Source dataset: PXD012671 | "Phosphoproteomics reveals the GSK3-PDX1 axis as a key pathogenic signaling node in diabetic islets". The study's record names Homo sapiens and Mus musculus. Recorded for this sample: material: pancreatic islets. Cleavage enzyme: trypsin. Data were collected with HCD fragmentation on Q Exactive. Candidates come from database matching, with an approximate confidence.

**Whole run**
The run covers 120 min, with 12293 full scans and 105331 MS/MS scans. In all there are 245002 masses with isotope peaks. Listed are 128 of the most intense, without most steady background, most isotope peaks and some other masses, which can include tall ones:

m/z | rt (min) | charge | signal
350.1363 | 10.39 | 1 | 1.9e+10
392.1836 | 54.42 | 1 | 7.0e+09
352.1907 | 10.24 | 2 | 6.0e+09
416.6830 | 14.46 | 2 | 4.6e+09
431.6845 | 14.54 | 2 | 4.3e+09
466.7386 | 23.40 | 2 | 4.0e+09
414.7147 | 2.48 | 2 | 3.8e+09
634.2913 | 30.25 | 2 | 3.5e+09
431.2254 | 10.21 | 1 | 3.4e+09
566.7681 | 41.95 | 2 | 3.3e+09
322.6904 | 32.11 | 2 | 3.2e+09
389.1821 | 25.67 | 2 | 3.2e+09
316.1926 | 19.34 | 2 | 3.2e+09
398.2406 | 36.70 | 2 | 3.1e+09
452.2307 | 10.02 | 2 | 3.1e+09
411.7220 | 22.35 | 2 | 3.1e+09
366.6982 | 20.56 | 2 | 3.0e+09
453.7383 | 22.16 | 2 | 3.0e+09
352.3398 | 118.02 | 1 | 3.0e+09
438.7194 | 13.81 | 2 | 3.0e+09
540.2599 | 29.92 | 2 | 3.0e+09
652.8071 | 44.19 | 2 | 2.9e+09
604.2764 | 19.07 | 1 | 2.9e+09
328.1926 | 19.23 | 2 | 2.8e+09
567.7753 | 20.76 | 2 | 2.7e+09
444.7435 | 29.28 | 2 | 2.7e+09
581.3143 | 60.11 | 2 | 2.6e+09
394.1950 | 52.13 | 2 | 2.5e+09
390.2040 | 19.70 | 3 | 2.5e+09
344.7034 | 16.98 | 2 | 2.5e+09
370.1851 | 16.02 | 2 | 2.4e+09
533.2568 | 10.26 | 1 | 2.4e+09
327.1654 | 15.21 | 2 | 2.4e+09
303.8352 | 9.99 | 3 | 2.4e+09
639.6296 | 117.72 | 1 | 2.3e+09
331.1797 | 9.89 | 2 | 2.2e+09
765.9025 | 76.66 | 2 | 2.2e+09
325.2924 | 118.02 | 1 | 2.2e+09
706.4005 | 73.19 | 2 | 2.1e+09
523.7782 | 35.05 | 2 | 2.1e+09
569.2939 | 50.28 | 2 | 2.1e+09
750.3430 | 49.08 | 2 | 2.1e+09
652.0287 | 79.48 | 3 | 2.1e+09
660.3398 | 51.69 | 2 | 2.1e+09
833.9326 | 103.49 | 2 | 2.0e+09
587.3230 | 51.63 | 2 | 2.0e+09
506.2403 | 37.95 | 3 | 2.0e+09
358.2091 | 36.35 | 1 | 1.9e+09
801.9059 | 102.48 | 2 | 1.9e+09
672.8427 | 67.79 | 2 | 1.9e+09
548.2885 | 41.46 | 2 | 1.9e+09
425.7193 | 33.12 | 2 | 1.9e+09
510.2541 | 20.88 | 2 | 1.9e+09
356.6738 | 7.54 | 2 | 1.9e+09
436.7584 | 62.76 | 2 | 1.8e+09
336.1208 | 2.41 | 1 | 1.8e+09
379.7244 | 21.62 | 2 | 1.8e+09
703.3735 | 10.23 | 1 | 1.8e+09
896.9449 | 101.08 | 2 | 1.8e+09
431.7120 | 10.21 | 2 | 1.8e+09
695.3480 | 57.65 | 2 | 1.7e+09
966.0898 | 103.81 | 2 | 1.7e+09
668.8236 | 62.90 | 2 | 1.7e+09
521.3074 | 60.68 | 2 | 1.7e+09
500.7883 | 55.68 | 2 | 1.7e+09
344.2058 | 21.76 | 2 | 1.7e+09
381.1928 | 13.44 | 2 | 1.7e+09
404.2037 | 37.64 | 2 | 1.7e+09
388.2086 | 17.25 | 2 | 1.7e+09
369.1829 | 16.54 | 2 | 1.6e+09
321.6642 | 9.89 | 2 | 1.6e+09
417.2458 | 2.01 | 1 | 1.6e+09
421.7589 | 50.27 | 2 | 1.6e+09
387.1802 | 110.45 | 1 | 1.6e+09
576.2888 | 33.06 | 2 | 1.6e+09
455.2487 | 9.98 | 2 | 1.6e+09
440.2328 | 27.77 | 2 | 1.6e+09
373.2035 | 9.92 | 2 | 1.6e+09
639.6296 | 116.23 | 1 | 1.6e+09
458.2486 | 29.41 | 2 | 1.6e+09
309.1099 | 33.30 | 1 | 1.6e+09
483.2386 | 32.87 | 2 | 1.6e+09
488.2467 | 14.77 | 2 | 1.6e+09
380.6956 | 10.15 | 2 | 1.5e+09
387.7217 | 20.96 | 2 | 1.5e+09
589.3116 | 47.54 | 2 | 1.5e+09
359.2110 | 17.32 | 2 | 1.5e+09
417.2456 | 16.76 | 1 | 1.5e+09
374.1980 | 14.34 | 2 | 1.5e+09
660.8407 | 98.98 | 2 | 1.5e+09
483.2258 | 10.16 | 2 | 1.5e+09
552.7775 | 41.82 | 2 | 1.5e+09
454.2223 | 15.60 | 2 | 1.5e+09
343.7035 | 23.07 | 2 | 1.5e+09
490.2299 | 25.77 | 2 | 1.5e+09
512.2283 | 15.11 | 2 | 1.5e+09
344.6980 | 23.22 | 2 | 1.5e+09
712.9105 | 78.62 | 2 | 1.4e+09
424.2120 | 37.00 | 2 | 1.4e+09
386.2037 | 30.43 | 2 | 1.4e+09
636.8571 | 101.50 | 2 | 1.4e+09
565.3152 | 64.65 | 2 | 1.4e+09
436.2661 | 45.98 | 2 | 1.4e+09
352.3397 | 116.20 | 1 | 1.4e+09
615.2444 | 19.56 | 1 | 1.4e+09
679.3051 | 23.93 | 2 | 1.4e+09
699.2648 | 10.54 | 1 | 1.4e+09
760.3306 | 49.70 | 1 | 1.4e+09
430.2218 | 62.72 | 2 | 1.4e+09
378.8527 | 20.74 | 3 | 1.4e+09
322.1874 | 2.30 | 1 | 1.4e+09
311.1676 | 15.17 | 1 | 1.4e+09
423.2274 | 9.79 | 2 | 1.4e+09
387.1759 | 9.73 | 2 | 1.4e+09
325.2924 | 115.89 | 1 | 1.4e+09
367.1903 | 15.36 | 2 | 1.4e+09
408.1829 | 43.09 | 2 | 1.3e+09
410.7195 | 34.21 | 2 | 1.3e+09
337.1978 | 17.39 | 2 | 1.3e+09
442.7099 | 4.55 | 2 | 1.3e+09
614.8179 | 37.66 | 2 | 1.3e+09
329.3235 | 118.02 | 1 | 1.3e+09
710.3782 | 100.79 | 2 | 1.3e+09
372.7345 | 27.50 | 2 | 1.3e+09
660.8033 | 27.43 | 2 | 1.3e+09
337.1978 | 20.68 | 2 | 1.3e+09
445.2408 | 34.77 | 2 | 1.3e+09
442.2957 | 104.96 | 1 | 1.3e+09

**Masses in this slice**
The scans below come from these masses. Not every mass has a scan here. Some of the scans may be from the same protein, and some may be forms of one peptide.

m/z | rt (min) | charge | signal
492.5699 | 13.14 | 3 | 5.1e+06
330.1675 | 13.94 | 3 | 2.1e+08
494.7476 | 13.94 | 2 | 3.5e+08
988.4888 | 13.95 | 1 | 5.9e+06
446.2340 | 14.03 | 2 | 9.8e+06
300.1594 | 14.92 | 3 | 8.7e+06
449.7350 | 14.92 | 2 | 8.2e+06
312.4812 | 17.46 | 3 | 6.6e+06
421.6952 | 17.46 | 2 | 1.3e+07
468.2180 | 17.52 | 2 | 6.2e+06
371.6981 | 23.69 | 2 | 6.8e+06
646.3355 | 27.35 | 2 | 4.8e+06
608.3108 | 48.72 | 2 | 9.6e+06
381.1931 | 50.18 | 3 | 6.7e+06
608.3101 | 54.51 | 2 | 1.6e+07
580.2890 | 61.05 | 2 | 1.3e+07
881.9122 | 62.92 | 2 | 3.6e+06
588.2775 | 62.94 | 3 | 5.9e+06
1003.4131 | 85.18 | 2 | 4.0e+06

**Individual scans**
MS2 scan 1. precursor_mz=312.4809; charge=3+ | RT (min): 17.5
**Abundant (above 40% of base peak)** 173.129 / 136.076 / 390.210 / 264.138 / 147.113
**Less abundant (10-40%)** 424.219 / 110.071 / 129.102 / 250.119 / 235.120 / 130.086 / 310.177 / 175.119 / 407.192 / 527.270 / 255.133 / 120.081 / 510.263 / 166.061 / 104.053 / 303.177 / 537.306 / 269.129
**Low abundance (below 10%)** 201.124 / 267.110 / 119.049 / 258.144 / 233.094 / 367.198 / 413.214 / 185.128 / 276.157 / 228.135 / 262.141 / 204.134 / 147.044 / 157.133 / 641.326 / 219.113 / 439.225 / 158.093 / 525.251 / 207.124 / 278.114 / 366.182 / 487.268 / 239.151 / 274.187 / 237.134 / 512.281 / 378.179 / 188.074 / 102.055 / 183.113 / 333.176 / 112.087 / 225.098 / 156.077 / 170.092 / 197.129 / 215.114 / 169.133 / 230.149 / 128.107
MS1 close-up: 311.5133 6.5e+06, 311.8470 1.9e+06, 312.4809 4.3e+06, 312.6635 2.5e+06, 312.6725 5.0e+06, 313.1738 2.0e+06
Sequence: YMEVHEK
How sure: 0.98
From: Tyrosine-protein phosphatase non-receptor type 23 (PTPN23, Q9H3S7)
Peak assignments: 147.113 [y1] | 276.157 [y2] | 413.214 [y3] | 512.281 [y4] | 641.326 [y5] | 129.102 [y1-18] | 130.086 [y1-17] | 258.144 [y2-18] | 102.055 [imm. E] | 104.053 [imm. M] | 110.071 [imm. H] | 136.076 [imm. Y]

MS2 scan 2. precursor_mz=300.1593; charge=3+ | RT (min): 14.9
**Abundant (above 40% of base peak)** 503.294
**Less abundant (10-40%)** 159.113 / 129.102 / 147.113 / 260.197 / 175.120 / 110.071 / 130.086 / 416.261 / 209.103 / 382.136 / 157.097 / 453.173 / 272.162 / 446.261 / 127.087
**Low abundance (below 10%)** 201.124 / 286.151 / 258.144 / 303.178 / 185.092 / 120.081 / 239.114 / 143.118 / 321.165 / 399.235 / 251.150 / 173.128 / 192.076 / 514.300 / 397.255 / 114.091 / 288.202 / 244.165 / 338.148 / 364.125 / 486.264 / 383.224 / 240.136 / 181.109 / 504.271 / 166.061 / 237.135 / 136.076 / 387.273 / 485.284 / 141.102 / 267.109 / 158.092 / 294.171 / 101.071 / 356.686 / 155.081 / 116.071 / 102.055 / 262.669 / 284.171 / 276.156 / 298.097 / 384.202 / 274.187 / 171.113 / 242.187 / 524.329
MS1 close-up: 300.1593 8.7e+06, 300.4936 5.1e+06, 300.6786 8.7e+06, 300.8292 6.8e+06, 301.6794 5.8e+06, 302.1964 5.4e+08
Sequence: SVAHEDIK
How sure: 0.99
From: Tyrosine-protein phosphatase non-receptor type 23 (PTPN23, Q9H3S7)
Peak assignments: 147.113 [y1] | 260.197 [y2] | 504.271 [y4] | 321.165 [y5^2] | 356.686 [y6^2] | 258.144 [b3] | 129.102 [y1-18] | 130.086 [y1-17] | 242.187 [y2-18] | 486.264 [y4-18] | 240.136 [b3-18] | 159.113 [a2] | 338.148 [int(AHE)] | 364.125 [int(HED-18)] | 382.136 [int(HED)] | 453.173 [int(AHED)] | 102.055 [imm. E] | 110.071 [imm. H]

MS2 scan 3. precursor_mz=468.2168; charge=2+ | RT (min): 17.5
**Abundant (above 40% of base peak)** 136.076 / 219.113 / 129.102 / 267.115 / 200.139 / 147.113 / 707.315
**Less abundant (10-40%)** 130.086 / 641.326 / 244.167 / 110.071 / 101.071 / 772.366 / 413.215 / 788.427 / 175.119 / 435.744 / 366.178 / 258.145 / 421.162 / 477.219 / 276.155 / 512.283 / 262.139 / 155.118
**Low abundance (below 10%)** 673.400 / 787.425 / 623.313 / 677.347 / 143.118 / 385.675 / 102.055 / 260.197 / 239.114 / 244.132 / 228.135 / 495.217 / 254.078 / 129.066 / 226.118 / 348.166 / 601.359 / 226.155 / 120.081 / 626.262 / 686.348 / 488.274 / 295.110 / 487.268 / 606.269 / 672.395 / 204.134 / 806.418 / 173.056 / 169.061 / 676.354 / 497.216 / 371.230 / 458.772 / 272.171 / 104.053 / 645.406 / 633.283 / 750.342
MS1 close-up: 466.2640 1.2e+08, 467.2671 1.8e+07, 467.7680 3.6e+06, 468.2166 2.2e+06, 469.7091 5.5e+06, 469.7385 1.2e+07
Same neutral mass as scan 1, at another charge and at about the same time. Recurring here: that scan's y1, y2, y3, y4 and y5.
Sequence: YMEVHEK
How sure: 0.99
From: Tyrosine-protein phosphatase non-receptor type 23 (PTPN23, Q9H3S7)
Peak assignments: 147.113 [y1] | 276.155 [y2] | 413.215 [y3] | 512.283 [y4] | 641.326 [y5] | 772.366 [y6] | 295.110 [b2] | 129.102 [y1-18] | 130.086 [y1-17] | 258.145 [y2-18] | 623.313 [y5-18] | 267.115 [a2] | 348.166 [int(EVH-18)] | 366.178 [int(EVH)] | 495.217 [int(EVHE)] | 497.216 [int(MEVH)] | 102.055 [imm. E] | 104.053 [imm. M] | 110.071 [imm. H] | 136.076 [imm. Y]

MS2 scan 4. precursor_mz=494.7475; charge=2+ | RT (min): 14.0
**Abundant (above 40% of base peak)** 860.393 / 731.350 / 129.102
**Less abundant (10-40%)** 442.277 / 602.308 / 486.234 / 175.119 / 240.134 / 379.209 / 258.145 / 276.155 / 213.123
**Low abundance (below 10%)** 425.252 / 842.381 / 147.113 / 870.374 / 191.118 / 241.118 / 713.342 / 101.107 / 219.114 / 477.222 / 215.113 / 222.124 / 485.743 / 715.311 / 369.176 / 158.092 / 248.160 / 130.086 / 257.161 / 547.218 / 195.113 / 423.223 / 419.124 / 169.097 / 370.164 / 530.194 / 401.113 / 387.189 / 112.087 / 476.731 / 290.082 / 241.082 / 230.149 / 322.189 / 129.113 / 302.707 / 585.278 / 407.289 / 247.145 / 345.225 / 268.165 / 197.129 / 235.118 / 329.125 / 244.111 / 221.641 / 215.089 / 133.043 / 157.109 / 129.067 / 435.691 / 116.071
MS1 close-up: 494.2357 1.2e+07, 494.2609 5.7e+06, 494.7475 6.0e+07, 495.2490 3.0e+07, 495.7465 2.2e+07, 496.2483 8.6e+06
Sequence: KEEC[Carbamidomethyl]PAVR
How sure: 0.99
From: Protein disulfide-isomerase (P4HB, P07237)
Peak assignments: 175.119 [y1] | 345.225 [y3] | 442.277 [y4] | 221.641 [y4^2] | 602.308 [y5] | 731.350 [y6] | 860.393 [y7] | 258.145 [b2] | 387.189 [b3] | 547.218 [b4] | 715.311 [b6] | 157.109 [y1-18] | 158.092 [y1-17] | 257.161 [y2-17] | 425.252 [y4-17] | 585.278 [y5-17] | 713.342 [y6-18] | 842.381 [y7-18] | 240.134 [b2-18] | 241.118 [b2-17] | 369.176 [b3-18] | 370.164 [b3-17] | 530.194 [b4-17] | 101.107 [a1] | 230.149 [a2] | 485.743 [precursor-18^2] | 486.234 [precursor-17^2] | 169.097 [int(PA)] | 268.165 [int(PAV)] | 290.082 [int(EC[Carbamidomethyl])] | 329.125 [int(C[Carbamidomethyl]PA)] | 401.113 [int(EEC[Carbamidomethyl]-18)] | 419.124 [int(EEC[Carbamidomethyl])] | 112.087 [imm. R-17] | 129.113 [imm. R] | 133.043 [imm. C(cam)]

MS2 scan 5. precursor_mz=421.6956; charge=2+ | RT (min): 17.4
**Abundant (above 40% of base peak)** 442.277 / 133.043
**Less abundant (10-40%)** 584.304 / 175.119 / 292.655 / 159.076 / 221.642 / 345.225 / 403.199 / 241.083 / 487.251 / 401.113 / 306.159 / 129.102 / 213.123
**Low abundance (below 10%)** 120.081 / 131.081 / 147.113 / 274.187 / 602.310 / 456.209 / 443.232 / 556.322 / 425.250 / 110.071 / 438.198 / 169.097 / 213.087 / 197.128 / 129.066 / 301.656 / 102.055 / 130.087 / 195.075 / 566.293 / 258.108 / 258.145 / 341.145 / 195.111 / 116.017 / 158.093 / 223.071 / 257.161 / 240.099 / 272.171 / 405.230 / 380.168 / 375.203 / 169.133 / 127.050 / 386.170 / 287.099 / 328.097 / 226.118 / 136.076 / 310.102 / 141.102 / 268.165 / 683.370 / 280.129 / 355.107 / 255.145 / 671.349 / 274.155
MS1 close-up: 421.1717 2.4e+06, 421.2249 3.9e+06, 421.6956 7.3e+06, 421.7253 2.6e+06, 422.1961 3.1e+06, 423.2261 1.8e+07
Sequence: EE[Dehydrated]C[Carbamidomethyl]PAVR
How sure: 0.45
Alternatives: E[Dehydrated]EC[Carbamidomethyl]PAVR 0.45
From: Protein disulfide-isomerase (P4HB, P07237)
Peak assignments under the best match: 175.119 [y1] | 274.187 [y2] | 345.225 [y3] | 442.277 [y4] | 221.642 [y4^2] | 602.310 [y5] | 301.656 [y5^2] | 241.083 [b2] | 401.113 [b3] | 158.093 [y1-17] | 257.161 [y2-17] | 425.250 [y4-17] | 223.071 [b2-18] | 102.055 [a1] | 213.087 [a2] | 268.165 [int(PAV)] | 133.043 [imm. C(cam)]

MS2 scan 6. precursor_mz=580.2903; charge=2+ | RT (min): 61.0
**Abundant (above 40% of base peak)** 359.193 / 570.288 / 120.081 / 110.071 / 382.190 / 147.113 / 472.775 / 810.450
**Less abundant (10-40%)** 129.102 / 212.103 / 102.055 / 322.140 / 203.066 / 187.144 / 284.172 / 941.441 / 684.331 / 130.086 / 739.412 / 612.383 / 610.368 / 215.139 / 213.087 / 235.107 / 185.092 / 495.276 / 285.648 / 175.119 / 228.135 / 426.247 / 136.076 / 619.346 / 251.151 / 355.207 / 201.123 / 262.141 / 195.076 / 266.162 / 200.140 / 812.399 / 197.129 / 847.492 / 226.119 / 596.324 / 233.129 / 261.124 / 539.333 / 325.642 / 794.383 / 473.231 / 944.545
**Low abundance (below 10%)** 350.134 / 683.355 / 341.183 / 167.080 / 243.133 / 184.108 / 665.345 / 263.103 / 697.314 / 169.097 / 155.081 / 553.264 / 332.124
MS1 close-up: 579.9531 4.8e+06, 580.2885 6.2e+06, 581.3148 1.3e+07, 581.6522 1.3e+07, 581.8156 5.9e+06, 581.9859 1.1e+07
Sequence: SN[Deamidated]FAEALAAHK
How sure: 0.98
From: Protein disulfide-isomerase (P4HB, P07237)
Peak assignments: 147.113 [y1] | 284.172 [y2] | 355.207 [y3] | 426.247 [y4] | 539.333 [y5] | 610.368 [y6] | 739.412 [y7] | 810.450 [y8] | 203.066 [b2] | 350.134 [b3] | 129.102 [y1-18] | 130.086 [y1-17] | 266.162 [y2-18] | 332.124 [b3-18] | 322.140 [a3] | 102.055 [imm. E] | 110.071 [imm. H] | 120.081 [imm. F]

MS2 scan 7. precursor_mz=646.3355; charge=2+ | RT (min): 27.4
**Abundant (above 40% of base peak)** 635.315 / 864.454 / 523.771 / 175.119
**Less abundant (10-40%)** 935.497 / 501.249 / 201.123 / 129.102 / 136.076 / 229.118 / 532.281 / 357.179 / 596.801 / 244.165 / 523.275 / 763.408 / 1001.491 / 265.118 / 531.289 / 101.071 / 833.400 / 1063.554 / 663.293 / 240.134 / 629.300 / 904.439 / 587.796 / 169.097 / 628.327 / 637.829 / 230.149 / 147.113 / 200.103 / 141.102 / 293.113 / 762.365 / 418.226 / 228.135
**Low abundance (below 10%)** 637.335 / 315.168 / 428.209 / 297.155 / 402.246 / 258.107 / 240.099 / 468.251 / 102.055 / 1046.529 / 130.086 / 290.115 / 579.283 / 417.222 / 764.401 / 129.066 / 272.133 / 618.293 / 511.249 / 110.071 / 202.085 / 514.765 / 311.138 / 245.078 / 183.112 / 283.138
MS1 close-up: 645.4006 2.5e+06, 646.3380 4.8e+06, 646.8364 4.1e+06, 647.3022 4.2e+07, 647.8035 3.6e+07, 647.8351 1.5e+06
Sequence: VEQATKPSFER
How sure: 0.99
From: RNA binding motif protein, X-linked-like-1 (RBMXL1, Q96E39)
Peak assignments: 175.119 [y1] | 635.315 [y5] | 763.408 [y6] | 864.454 [y7] | 935.497 [y8] | 468.251 [y8^2] | 1063.554 [y9] | 532.281 [y9^2] | 596.801 [y10^2] | 229.118 [b2] | 357.179 [b3] | 428.209 [b4] | 618.293 [y5-17] | 1046.529 [y9-17] | 523.275 [y9-18^2] | 523.771 [y9-17^2] | 587.796 [y10-18^2] | 511.249 [b5-18] | 201.123 [a2] | 637.335 [precursor-18^2] | 637.829 [precursor-17^2] | 200.103 [int(QA)] | 230.149 [int(TK)] | 240.099 [int(EQ-18)] | 258.107 [int(EQ)] | 101.071 [imm. Q] | 102.055 [imm. E]
Likely also present: YEPAAVSEQGDK (2+), giving 147.113 [y1] | 293.113 [b2] | 663.293 [y6] | 762.365 [y7] | 833.400 [y8] | 904.439 [y9] | 1001.491 [y10]

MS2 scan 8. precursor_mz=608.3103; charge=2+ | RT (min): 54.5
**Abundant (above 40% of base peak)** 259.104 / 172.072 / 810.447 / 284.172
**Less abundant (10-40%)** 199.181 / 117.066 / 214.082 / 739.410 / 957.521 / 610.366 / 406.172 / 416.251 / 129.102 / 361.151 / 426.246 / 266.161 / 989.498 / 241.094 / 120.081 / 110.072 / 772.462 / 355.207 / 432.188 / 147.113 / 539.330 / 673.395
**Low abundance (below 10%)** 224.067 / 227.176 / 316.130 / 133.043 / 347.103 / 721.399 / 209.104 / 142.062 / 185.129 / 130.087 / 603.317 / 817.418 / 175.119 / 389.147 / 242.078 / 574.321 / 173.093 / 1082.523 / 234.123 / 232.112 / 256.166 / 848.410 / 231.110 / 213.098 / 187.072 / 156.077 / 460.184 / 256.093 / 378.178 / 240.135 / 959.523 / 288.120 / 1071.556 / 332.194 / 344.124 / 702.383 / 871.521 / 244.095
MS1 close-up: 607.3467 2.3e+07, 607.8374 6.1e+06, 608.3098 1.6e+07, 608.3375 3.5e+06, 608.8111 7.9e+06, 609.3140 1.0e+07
Against scan 6, the neutral mass is about 56.04 Da heavier. Shared peaks include that scan's y1, y2, y3, y4, y5, y6, y7 and y8. Shifted by that mass: scan 6's b2 to 259.104, b3 to 406.172.
Sequence: [Carbamidomethyl]-SNFAEALAAHK
How sure: 0.85
From: Protein disulfide-isomerase (P4HB, P07237)
Peak assignments: 147.113 [y1] | 284.172 [y2] | 355.207 [y3] | 426.246 [y4] | 539.330 [y5] | 610.366 [y6] | 739.410 [y7] | 810.447 [y8] | 957.521 [y9] | 1071.556 [y10] | 259.104 [b2] | 406.172 [b3] | 129.102 [y1-18] | 130.087 [y1-17] | 266.161 [y2-18] | 721.399 [y7-18] | 241.094 [b2-18] | 242.078 [b2-17] | 389.147 [b3-17] | 460.184 [b4-17] | 117.066 [a1] | 231.110 [a2] | 378.178 [a3] | 185.129 [int(AL)] | 209.104 [int(AH)] | 256.166 [int(ALA)] | 110.072 [imm. H] | 120.081 [imm. F]

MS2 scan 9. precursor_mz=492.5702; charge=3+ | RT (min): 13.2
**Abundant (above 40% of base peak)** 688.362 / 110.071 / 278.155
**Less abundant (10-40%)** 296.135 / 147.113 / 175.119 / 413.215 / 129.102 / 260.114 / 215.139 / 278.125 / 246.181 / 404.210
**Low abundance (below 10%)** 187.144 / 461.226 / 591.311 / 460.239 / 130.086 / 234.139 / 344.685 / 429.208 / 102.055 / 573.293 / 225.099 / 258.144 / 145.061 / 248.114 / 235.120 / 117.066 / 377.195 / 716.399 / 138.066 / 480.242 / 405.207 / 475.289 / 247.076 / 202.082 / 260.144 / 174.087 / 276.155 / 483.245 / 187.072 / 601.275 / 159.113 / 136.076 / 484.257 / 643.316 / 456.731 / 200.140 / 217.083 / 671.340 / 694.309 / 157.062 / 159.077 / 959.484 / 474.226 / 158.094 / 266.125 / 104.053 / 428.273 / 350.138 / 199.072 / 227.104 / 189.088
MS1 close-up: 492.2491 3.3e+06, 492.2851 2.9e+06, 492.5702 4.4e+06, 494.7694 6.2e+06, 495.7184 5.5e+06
Sequence: NSESVDQGAKPESK
How sure: 0.90
From: Protein FAM114A2 (FAM114A2, Q9NRY5)
Peak assignments: 147.113 [y1] | 460.239 [y4] | 716.399 [y7] | 959.484 [y9] | 480.242 [y9^2] | 573.293 [y11^2] | 202.082 [b2] | 129.102 [y1-18] | 130.086 [y1-17] | 174.087 [a2] | 102.055 [imm. E]

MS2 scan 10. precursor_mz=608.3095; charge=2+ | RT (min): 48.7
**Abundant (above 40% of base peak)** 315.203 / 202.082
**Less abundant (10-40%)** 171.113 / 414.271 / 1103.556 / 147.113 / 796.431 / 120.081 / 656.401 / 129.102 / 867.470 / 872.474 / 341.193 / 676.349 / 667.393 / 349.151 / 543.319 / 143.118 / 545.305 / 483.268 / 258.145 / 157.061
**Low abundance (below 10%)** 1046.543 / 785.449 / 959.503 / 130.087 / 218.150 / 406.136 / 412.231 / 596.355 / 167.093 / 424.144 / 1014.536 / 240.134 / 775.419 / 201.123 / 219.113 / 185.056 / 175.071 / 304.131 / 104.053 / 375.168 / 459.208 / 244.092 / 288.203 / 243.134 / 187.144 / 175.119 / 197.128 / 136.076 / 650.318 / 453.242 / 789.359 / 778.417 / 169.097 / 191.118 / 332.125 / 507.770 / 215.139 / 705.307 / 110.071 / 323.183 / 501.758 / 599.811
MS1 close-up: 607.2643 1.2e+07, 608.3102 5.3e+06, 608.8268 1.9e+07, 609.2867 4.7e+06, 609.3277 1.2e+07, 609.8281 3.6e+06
Sequence: SNFAEALAAH[Carbamidomethyl]K
How sure: 0.90
From: Protein disulfide-isomerase (P4HB, P07237)
Peak assignments: 147.113 [y1] | 341.193 [y2] | 412.231 [y3] | 483.268 [y4] | 596.355 [y5] | 667.393 [y6] | 796.431 [y7] | 867.470 [y8] | 1014.536 [y9] | 507.770 [y9^2] | 202.082 [b2] | 349.151 [b3] | 129.102 [y1-18] | 130.087 [y1-17] | 323.183 [y2-18] | 778.417 [y7-18] | 185.056 [b2-17] | 332.125 [b3-17] | 110.071 [imm. H] | 120.081 [imm. F]

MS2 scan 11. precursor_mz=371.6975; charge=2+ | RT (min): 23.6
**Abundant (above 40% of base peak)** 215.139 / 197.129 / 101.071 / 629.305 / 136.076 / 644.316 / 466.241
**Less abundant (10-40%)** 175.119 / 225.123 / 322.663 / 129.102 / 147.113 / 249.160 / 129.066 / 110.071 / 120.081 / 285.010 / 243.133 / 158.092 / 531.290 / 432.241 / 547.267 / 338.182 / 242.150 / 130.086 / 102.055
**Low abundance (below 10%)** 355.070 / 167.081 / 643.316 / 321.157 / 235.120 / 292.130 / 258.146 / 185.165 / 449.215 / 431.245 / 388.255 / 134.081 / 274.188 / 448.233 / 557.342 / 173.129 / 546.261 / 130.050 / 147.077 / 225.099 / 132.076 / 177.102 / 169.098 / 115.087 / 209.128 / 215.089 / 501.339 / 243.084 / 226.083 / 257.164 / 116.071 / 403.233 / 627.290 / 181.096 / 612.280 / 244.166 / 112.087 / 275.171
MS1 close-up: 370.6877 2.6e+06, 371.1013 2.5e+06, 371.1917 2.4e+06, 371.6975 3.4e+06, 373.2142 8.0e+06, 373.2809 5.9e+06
Sequence: GGPQQQK
How sure: 0.45
Alternatives: VPQGADR 0.15
Peak assignments under the best match: 147.113 [y1] | 275.171 [y2] | 403.233 [y3] | 531.290 [y4] | 129.102 [y1-18] | 130.086 [y1-17] | 258.146 [y2-17] | 101.071 [imm. Q]

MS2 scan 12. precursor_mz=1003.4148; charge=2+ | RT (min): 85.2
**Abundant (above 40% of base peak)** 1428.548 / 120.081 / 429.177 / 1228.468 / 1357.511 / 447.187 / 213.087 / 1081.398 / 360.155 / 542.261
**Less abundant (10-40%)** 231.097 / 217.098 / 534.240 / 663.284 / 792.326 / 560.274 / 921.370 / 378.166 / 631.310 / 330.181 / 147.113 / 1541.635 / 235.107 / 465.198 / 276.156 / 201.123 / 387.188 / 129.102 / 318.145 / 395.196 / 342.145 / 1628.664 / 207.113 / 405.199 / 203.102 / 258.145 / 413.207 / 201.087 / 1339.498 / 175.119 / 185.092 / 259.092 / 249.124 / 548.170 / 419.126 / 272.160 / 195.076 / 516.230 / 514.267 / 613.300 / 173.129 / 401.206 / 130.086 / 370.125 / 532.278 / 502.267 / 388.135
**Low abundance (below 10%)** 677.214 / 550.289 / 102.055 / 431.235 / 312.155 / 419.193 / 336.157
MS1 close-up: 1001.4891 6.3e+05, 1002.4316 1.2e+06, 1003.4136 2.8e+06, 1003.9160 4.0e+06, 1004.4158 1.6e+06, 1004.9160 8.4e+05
Sequence: ETFSLAEFC[Carbamidomethyl]EEEEEEK
How sure: 0.99
From: Protein FAM114A2 (FAM114A2, Q9NRY5)
Peak assignments: 147.113 [y1] | 276.156 [y2] | 405.199 [y3] | 534.240 [y4] | 663.284 [y5] | 792.326 [y6] | 921.370 [y7] | 1081.398 [y8] | 1228.468 [y9] | 1357.511 [y10] | 1428.548 [y11] | 1541.635 [y12] | 1628.664 [y13] | 231.097 [b2] | 378.166 [b3] | 465.198 [b4] | 129.102 [y1-18] | 130.086 [y1-17] | 258.145 [y2-18] | 387.188 [y3-18] | 516.230 [y4-18] | 1339.498 [y10-18] | 213.087 [b2-18] | 360.155 [b3-18] | 447.187 [b4-18] | 560.274 [b5-18] | 631.310 [b6-18] | 102.055 [a1] | 203.102 [a2] | 173.129 [int(SL-28)] | 201.087 [int(AE)] | 201.123 [int(SL)] | 207.113 [int(FS-28)] | 217.098 [int(FS-18)] | 235.107 [int(FS)] | 249.124 [int(TF)] | 259.092 [int(EE)] | 272.160 [int(SLA)] | 318.145 [int(TFS-18)] | 336.157 [int(TFS)] | 370.125 [int(EEE-18)] | 388.135 [int(EEE)] | 401.206 [int(SLAE)] | 419.126 [int(C[Carbamidomethyl]EE)] | 548.170 [int(C[Carbamidomethyl]EEE)] | 120.081 [imm. F]

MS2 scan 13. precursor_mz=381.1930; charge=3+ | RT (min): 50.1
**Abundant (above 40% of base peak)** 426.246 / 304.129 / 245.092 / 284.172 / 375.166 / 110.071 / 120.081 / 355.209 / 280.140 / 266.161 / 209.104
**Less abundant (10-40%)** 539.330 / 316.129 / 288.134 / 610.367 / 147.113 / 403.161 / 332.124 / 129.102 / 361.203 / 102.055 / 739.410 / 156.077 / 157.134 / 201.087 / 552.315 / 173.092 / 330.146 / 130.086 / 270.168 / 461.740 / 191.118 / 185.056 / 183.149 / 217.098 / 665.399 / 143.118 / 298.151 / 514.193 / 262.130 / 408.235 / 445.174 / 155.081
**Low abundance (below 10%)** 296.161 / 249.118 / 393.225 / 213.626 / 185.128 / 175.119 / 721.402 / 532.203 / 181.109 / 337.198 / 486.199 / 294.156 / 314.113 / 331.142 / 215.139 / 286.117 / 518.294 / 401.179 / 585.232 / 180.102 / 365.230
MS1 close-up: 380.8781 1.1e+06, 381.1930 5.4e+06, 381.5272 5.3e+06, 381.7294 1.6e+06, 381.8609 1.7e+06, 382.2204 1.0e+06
Compared with scan 8, this peptide measures about 74.05 Da lighter. Shared peaks include that scan's y1, y2, y3, y4, y5, y6 and y7. Moved by the same mass: scan 8's b2 to 185.056, b3 to 332.124.
Sequence: SN[Ammonia-loss]FAEALAAHK
How sure: 0.75
From: Protein disulfide-isomerase (P4HB, P07237), if the peptide is right
Peak assignments: 147.113 [y1] | 284.172 [y2] | 355.209 [y3] | 426.246 [y4] | 213.626 [y4^2] | 539.330 [y5] | 270.168 [y5^2] | 610.367 [y6] | 739.410 [y7] | 185.056 [b2] | 332.124 [b3] | 403.161 [b4] | 532.203 [b5] | 129.102 [y1-18] | 130.086 [y1-17] | 266.161 [y2-18] | 337.198 [y3-18] | 408.235 [y4-18] | 721.402 [y7-18] | 361.203 [y7-18^2] | 314.113 [b3-18] | 514.193 [b5-18] | 585.232 [b6-18] | 304.129 [a3] | 375.166 [a4] | 157.134 [int(AL-28)] | 173.092 [int(AE-28)] | 181.109 [int(AH-28)] | 185.128 [int(AL)] | 201.087 [int(AE)] | 209.104 [int(AH)] | 217.098 [int(N[Ammonia-loss]F-28)] | 245.092 [int(N[Ammonia-loss]F)] | 280.140 [int(AAH)] | 316.129 [int(N[Ammonia-loss]FA)] | 393.225 [int(LAAH)] | 445.174 [int(N[Ammonia-loss]FAE)] | 102.055 [imm. E] | 110.071 [imm. H] | 120.081 [imm. F]

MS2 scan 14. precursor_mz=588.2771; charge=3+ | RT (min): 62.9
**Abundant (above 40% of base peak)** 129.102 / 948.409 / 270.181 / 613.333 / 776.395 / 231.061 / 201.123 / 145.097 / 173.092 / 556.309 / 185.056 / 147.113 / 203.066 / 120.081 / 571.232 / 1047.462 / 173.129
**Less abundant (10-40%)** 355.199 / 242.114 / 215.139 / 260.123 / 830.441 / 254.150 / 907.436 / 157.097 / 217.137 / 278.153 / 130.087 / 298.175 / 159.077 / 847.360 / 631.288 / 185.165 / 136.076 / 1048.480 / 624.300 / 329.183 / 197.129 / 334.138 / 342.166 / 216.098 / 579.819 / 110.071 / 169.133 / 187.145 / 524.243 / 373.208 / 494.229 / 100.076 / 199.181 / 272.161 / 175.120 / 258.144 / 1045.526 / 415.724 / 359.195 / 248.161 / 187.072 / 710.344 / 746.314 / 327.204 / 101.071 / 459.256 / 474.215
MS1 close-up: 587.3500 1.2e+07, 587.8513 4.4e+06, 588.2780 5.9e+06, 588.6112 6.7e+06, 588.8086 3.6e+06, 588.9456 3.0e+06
Sequence: DDITASLVTTDHSEMK
How sure: 0.99
From: Tyrosine-protein phosphatase non-receptor type 23 (PTPN23, Q9H3S7)
Peak assignments: 147.113 [y1] | 278.153 [y2] | 494.229 [y4] | 631.288 [y5] | 746.314 [y6] | 847.360 [y7] | 948.409 [y8] | 524.243 [y9^2] | 624.300 [y11^2] | 710.344 [y13^2] | 231.061 [b2] | 129.102 [y1-18] | 130.087 [y1-17] | 203.066 [a2] | 242.114 [int(TAS-18)] | 254.150 [int(ASL-18)] | 260.123 [int(TAS)] | 272.161 [int(ASL)] | 373.208 [int(ITAS)] | 110.071 [imm. H]

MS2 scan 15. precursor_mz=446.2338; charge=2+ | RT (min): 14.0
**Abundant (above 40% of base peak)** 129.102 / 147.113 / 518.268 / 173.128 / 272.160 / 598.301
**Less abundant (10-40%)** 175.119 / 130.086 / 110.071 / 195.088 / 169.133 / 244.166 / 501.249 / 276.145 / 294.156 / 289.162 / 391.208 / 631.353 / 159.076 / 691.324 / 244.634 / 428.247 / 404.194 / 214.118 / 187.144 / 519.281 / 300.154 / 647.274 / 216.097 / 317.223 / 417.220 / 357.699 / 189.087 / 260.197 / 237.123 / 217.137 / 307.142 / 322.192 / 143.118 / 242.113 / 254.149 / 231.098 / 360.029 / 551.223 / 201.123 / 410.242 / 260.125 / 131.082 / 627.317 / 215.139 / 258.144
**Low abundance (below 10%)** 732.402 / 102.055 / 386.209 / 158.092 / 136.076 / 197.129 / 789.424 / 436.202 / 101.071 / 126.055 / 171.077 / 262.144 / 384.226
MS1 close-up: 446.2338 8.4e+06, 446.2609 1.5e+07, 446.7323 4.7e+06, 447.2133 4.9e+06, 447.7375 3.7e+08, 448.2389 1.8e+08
Sequence: HGVPPPC[Carbamidomethyl]K
How sure: 0.90
From: Tyrosine-protein phosphatase non-receptor type 23 (PTPN23, Q9H3S7)
Peak assignments: 147.113 [y1] | 307.142 [y2] | 404.194 [y3] | 501.249 [y4] | 598.301 [y5] | 195.088 [b2] | 294.156 [b3] | 391.208 [b4] | 244.634 [b5^2] | 129.102 [y1-18] | 130.086 [y1-17] | 276.145 [b3-18] | 254.149 [int(GVP)] | 110.071 [imm. H]

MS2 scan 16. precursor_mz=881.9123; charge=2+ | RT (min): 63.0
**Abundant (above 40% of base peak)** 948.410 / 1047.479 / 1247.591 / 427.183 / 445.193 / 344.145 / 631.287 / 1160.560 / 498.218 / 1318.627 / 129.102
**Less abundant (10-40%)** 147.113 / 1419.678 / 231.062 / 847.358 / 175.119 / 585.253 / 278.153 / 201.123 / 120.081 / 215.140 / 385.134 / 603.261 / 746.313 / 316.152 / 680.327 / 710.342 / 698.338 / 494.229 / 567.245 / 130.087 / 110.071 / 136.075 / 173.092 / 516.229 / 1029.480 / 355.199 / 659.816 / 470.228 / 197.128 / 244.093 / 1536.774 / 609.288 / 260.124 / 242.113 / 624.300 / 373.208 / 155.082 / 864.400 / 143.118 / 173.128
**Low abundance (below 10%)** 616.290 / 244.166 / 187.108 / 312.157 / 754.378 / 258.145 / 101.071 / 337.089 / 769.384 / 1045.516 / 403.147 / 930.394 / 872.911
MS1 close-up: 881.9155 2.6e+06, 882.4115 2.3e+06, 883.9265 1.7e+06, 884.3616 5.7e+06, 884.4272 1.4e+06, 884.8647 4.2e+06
The same neutral mass as scan 14, at another charge and at about the same time. Shared peaks include scan 14's y2, y4, y5, y6, y7, y8, y11^2 and y13^2.
Sequence: DDITASLVTTDHSEMK
How sure: 0.99
From: Tyrosine-protein phosphatase non-receptor type 23 (PTPN23, Q9H3S7)
Peak assignments: 147.113 [y1] | 278.153 [y2] | 494.229 [y4] | 631.287 [y5] | 746.313 [y6] | 847.358 [y7] | 948.410 [y8] | 1047.479 [y9] | 1160.560 [y10] | 1247.591 [y11] | 624.300 [y11^2] | 1318.627 [y12] | 659.816 [y12^2] | 1419.678 [y13] | 710.342 [y13^2] | 231.062 [b2] | 344.145 [b3] | 445.193 [b4] | 516.229 [b5] | 603.261 [b6] | 129.102 [y1-18] | 130.087 [y1-17] | 930.394 [y8-18] | 427.183 [b4-18] | 498.218 [b5-18] | 585.253 [b6-18] | 698.338 [b7-18] | 316.152 [a3] | 872.911 [precursor-18^2] | 155.082 [int(TA-18)] | 173.092 [int(TA)] | 173.128 [int(SL-28)] | 197.128 [int(IT-18)] | 201.123 [int(SL)] | 215.140 [int(IT)] | 242.113 [int(TAS-18)] | 260.124 [int(TAS)] | 373.208 [int(ITAS)] | 110.071 [imm. H]

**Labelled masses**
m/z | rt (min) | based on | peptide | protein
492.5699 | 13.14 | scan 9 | NSESVDQGAKPESK | FAM114A2
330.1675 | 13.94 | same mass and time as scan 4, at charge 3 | KEEC[Carbamidomethyl]PAVR | P4HB
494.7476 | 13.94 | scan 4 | KEEC[Carbamidomethyl]PAVR | P4HB
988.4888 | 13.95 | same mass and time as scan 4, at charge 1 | KEEC[Carbamidomethyl]PAVR | P4HB
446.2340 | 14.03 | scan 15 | HGVPPPC[Carbamidomethyl]K | PTPN23
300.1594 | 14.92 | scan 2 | SVAHEDIK | PTPN23
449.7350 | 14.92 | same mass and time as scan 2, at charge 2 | SVAHEDIK | PTPN23
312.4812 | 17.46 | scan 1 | YMEVHEK | PTPN23
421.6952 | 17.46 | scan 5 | EE[Dehydrated]C[Carbamidomethyl]PAVR (site uncertain) | P4HB
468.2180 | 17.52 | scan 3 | YMEVHEK | PTPN23
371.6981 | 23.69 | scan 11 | GGPQQQK (only a guess) | -
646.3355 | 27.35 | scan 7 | VEQATKPSFER | RBMXL1
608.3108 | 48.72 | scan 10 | SNFAEALAAH[Carbamidomethyl]K | P4HB
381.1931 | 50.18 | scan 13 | SN[Ammonia-loss]FAEALAAHK (uncertain) | P4HB, if the peptide is right
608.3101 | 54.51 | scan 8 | [Carbamidomethyl]-SNFAEALAAHK | P4HB
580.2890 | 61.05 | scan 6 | SN[Deamidated]FAEALAAHK | P4HB
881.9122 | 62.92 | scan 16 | DDITASLVTTDHSEMK | PTPN23
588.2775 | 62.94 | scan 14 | DDITASLVTTDHSEMK | PTPN23
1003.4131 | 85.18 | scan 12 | ETFSLAEFC[Carbamidomethyl]EEEEEEK | FAM114A2

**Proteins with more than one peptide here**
- Scans 1, 2, 3, 14, 15 and 16: 4 peptides of Tyrosine-protein phosphatase non-receptor type 23 (PTPN23, Q9H3S7). These scans cover residues 104-111, 501-507, 584-599 and 1460-1467 of its 1636 residues.
- Scans 4, 5, 6, 8 and 10: 3 peptides of Protein disulfide-isomerase (P4HB, P07237). These scans cover residues 32-42 and 309-316 of its 508 residues. Scan 13 may belong here too.
- Scans 9 and 12: 2 peptides of Protein FAM114A2 (FAM114A2, Q9NRY5). These scans cover residues 29-42 and 288-303 of its 505 residues.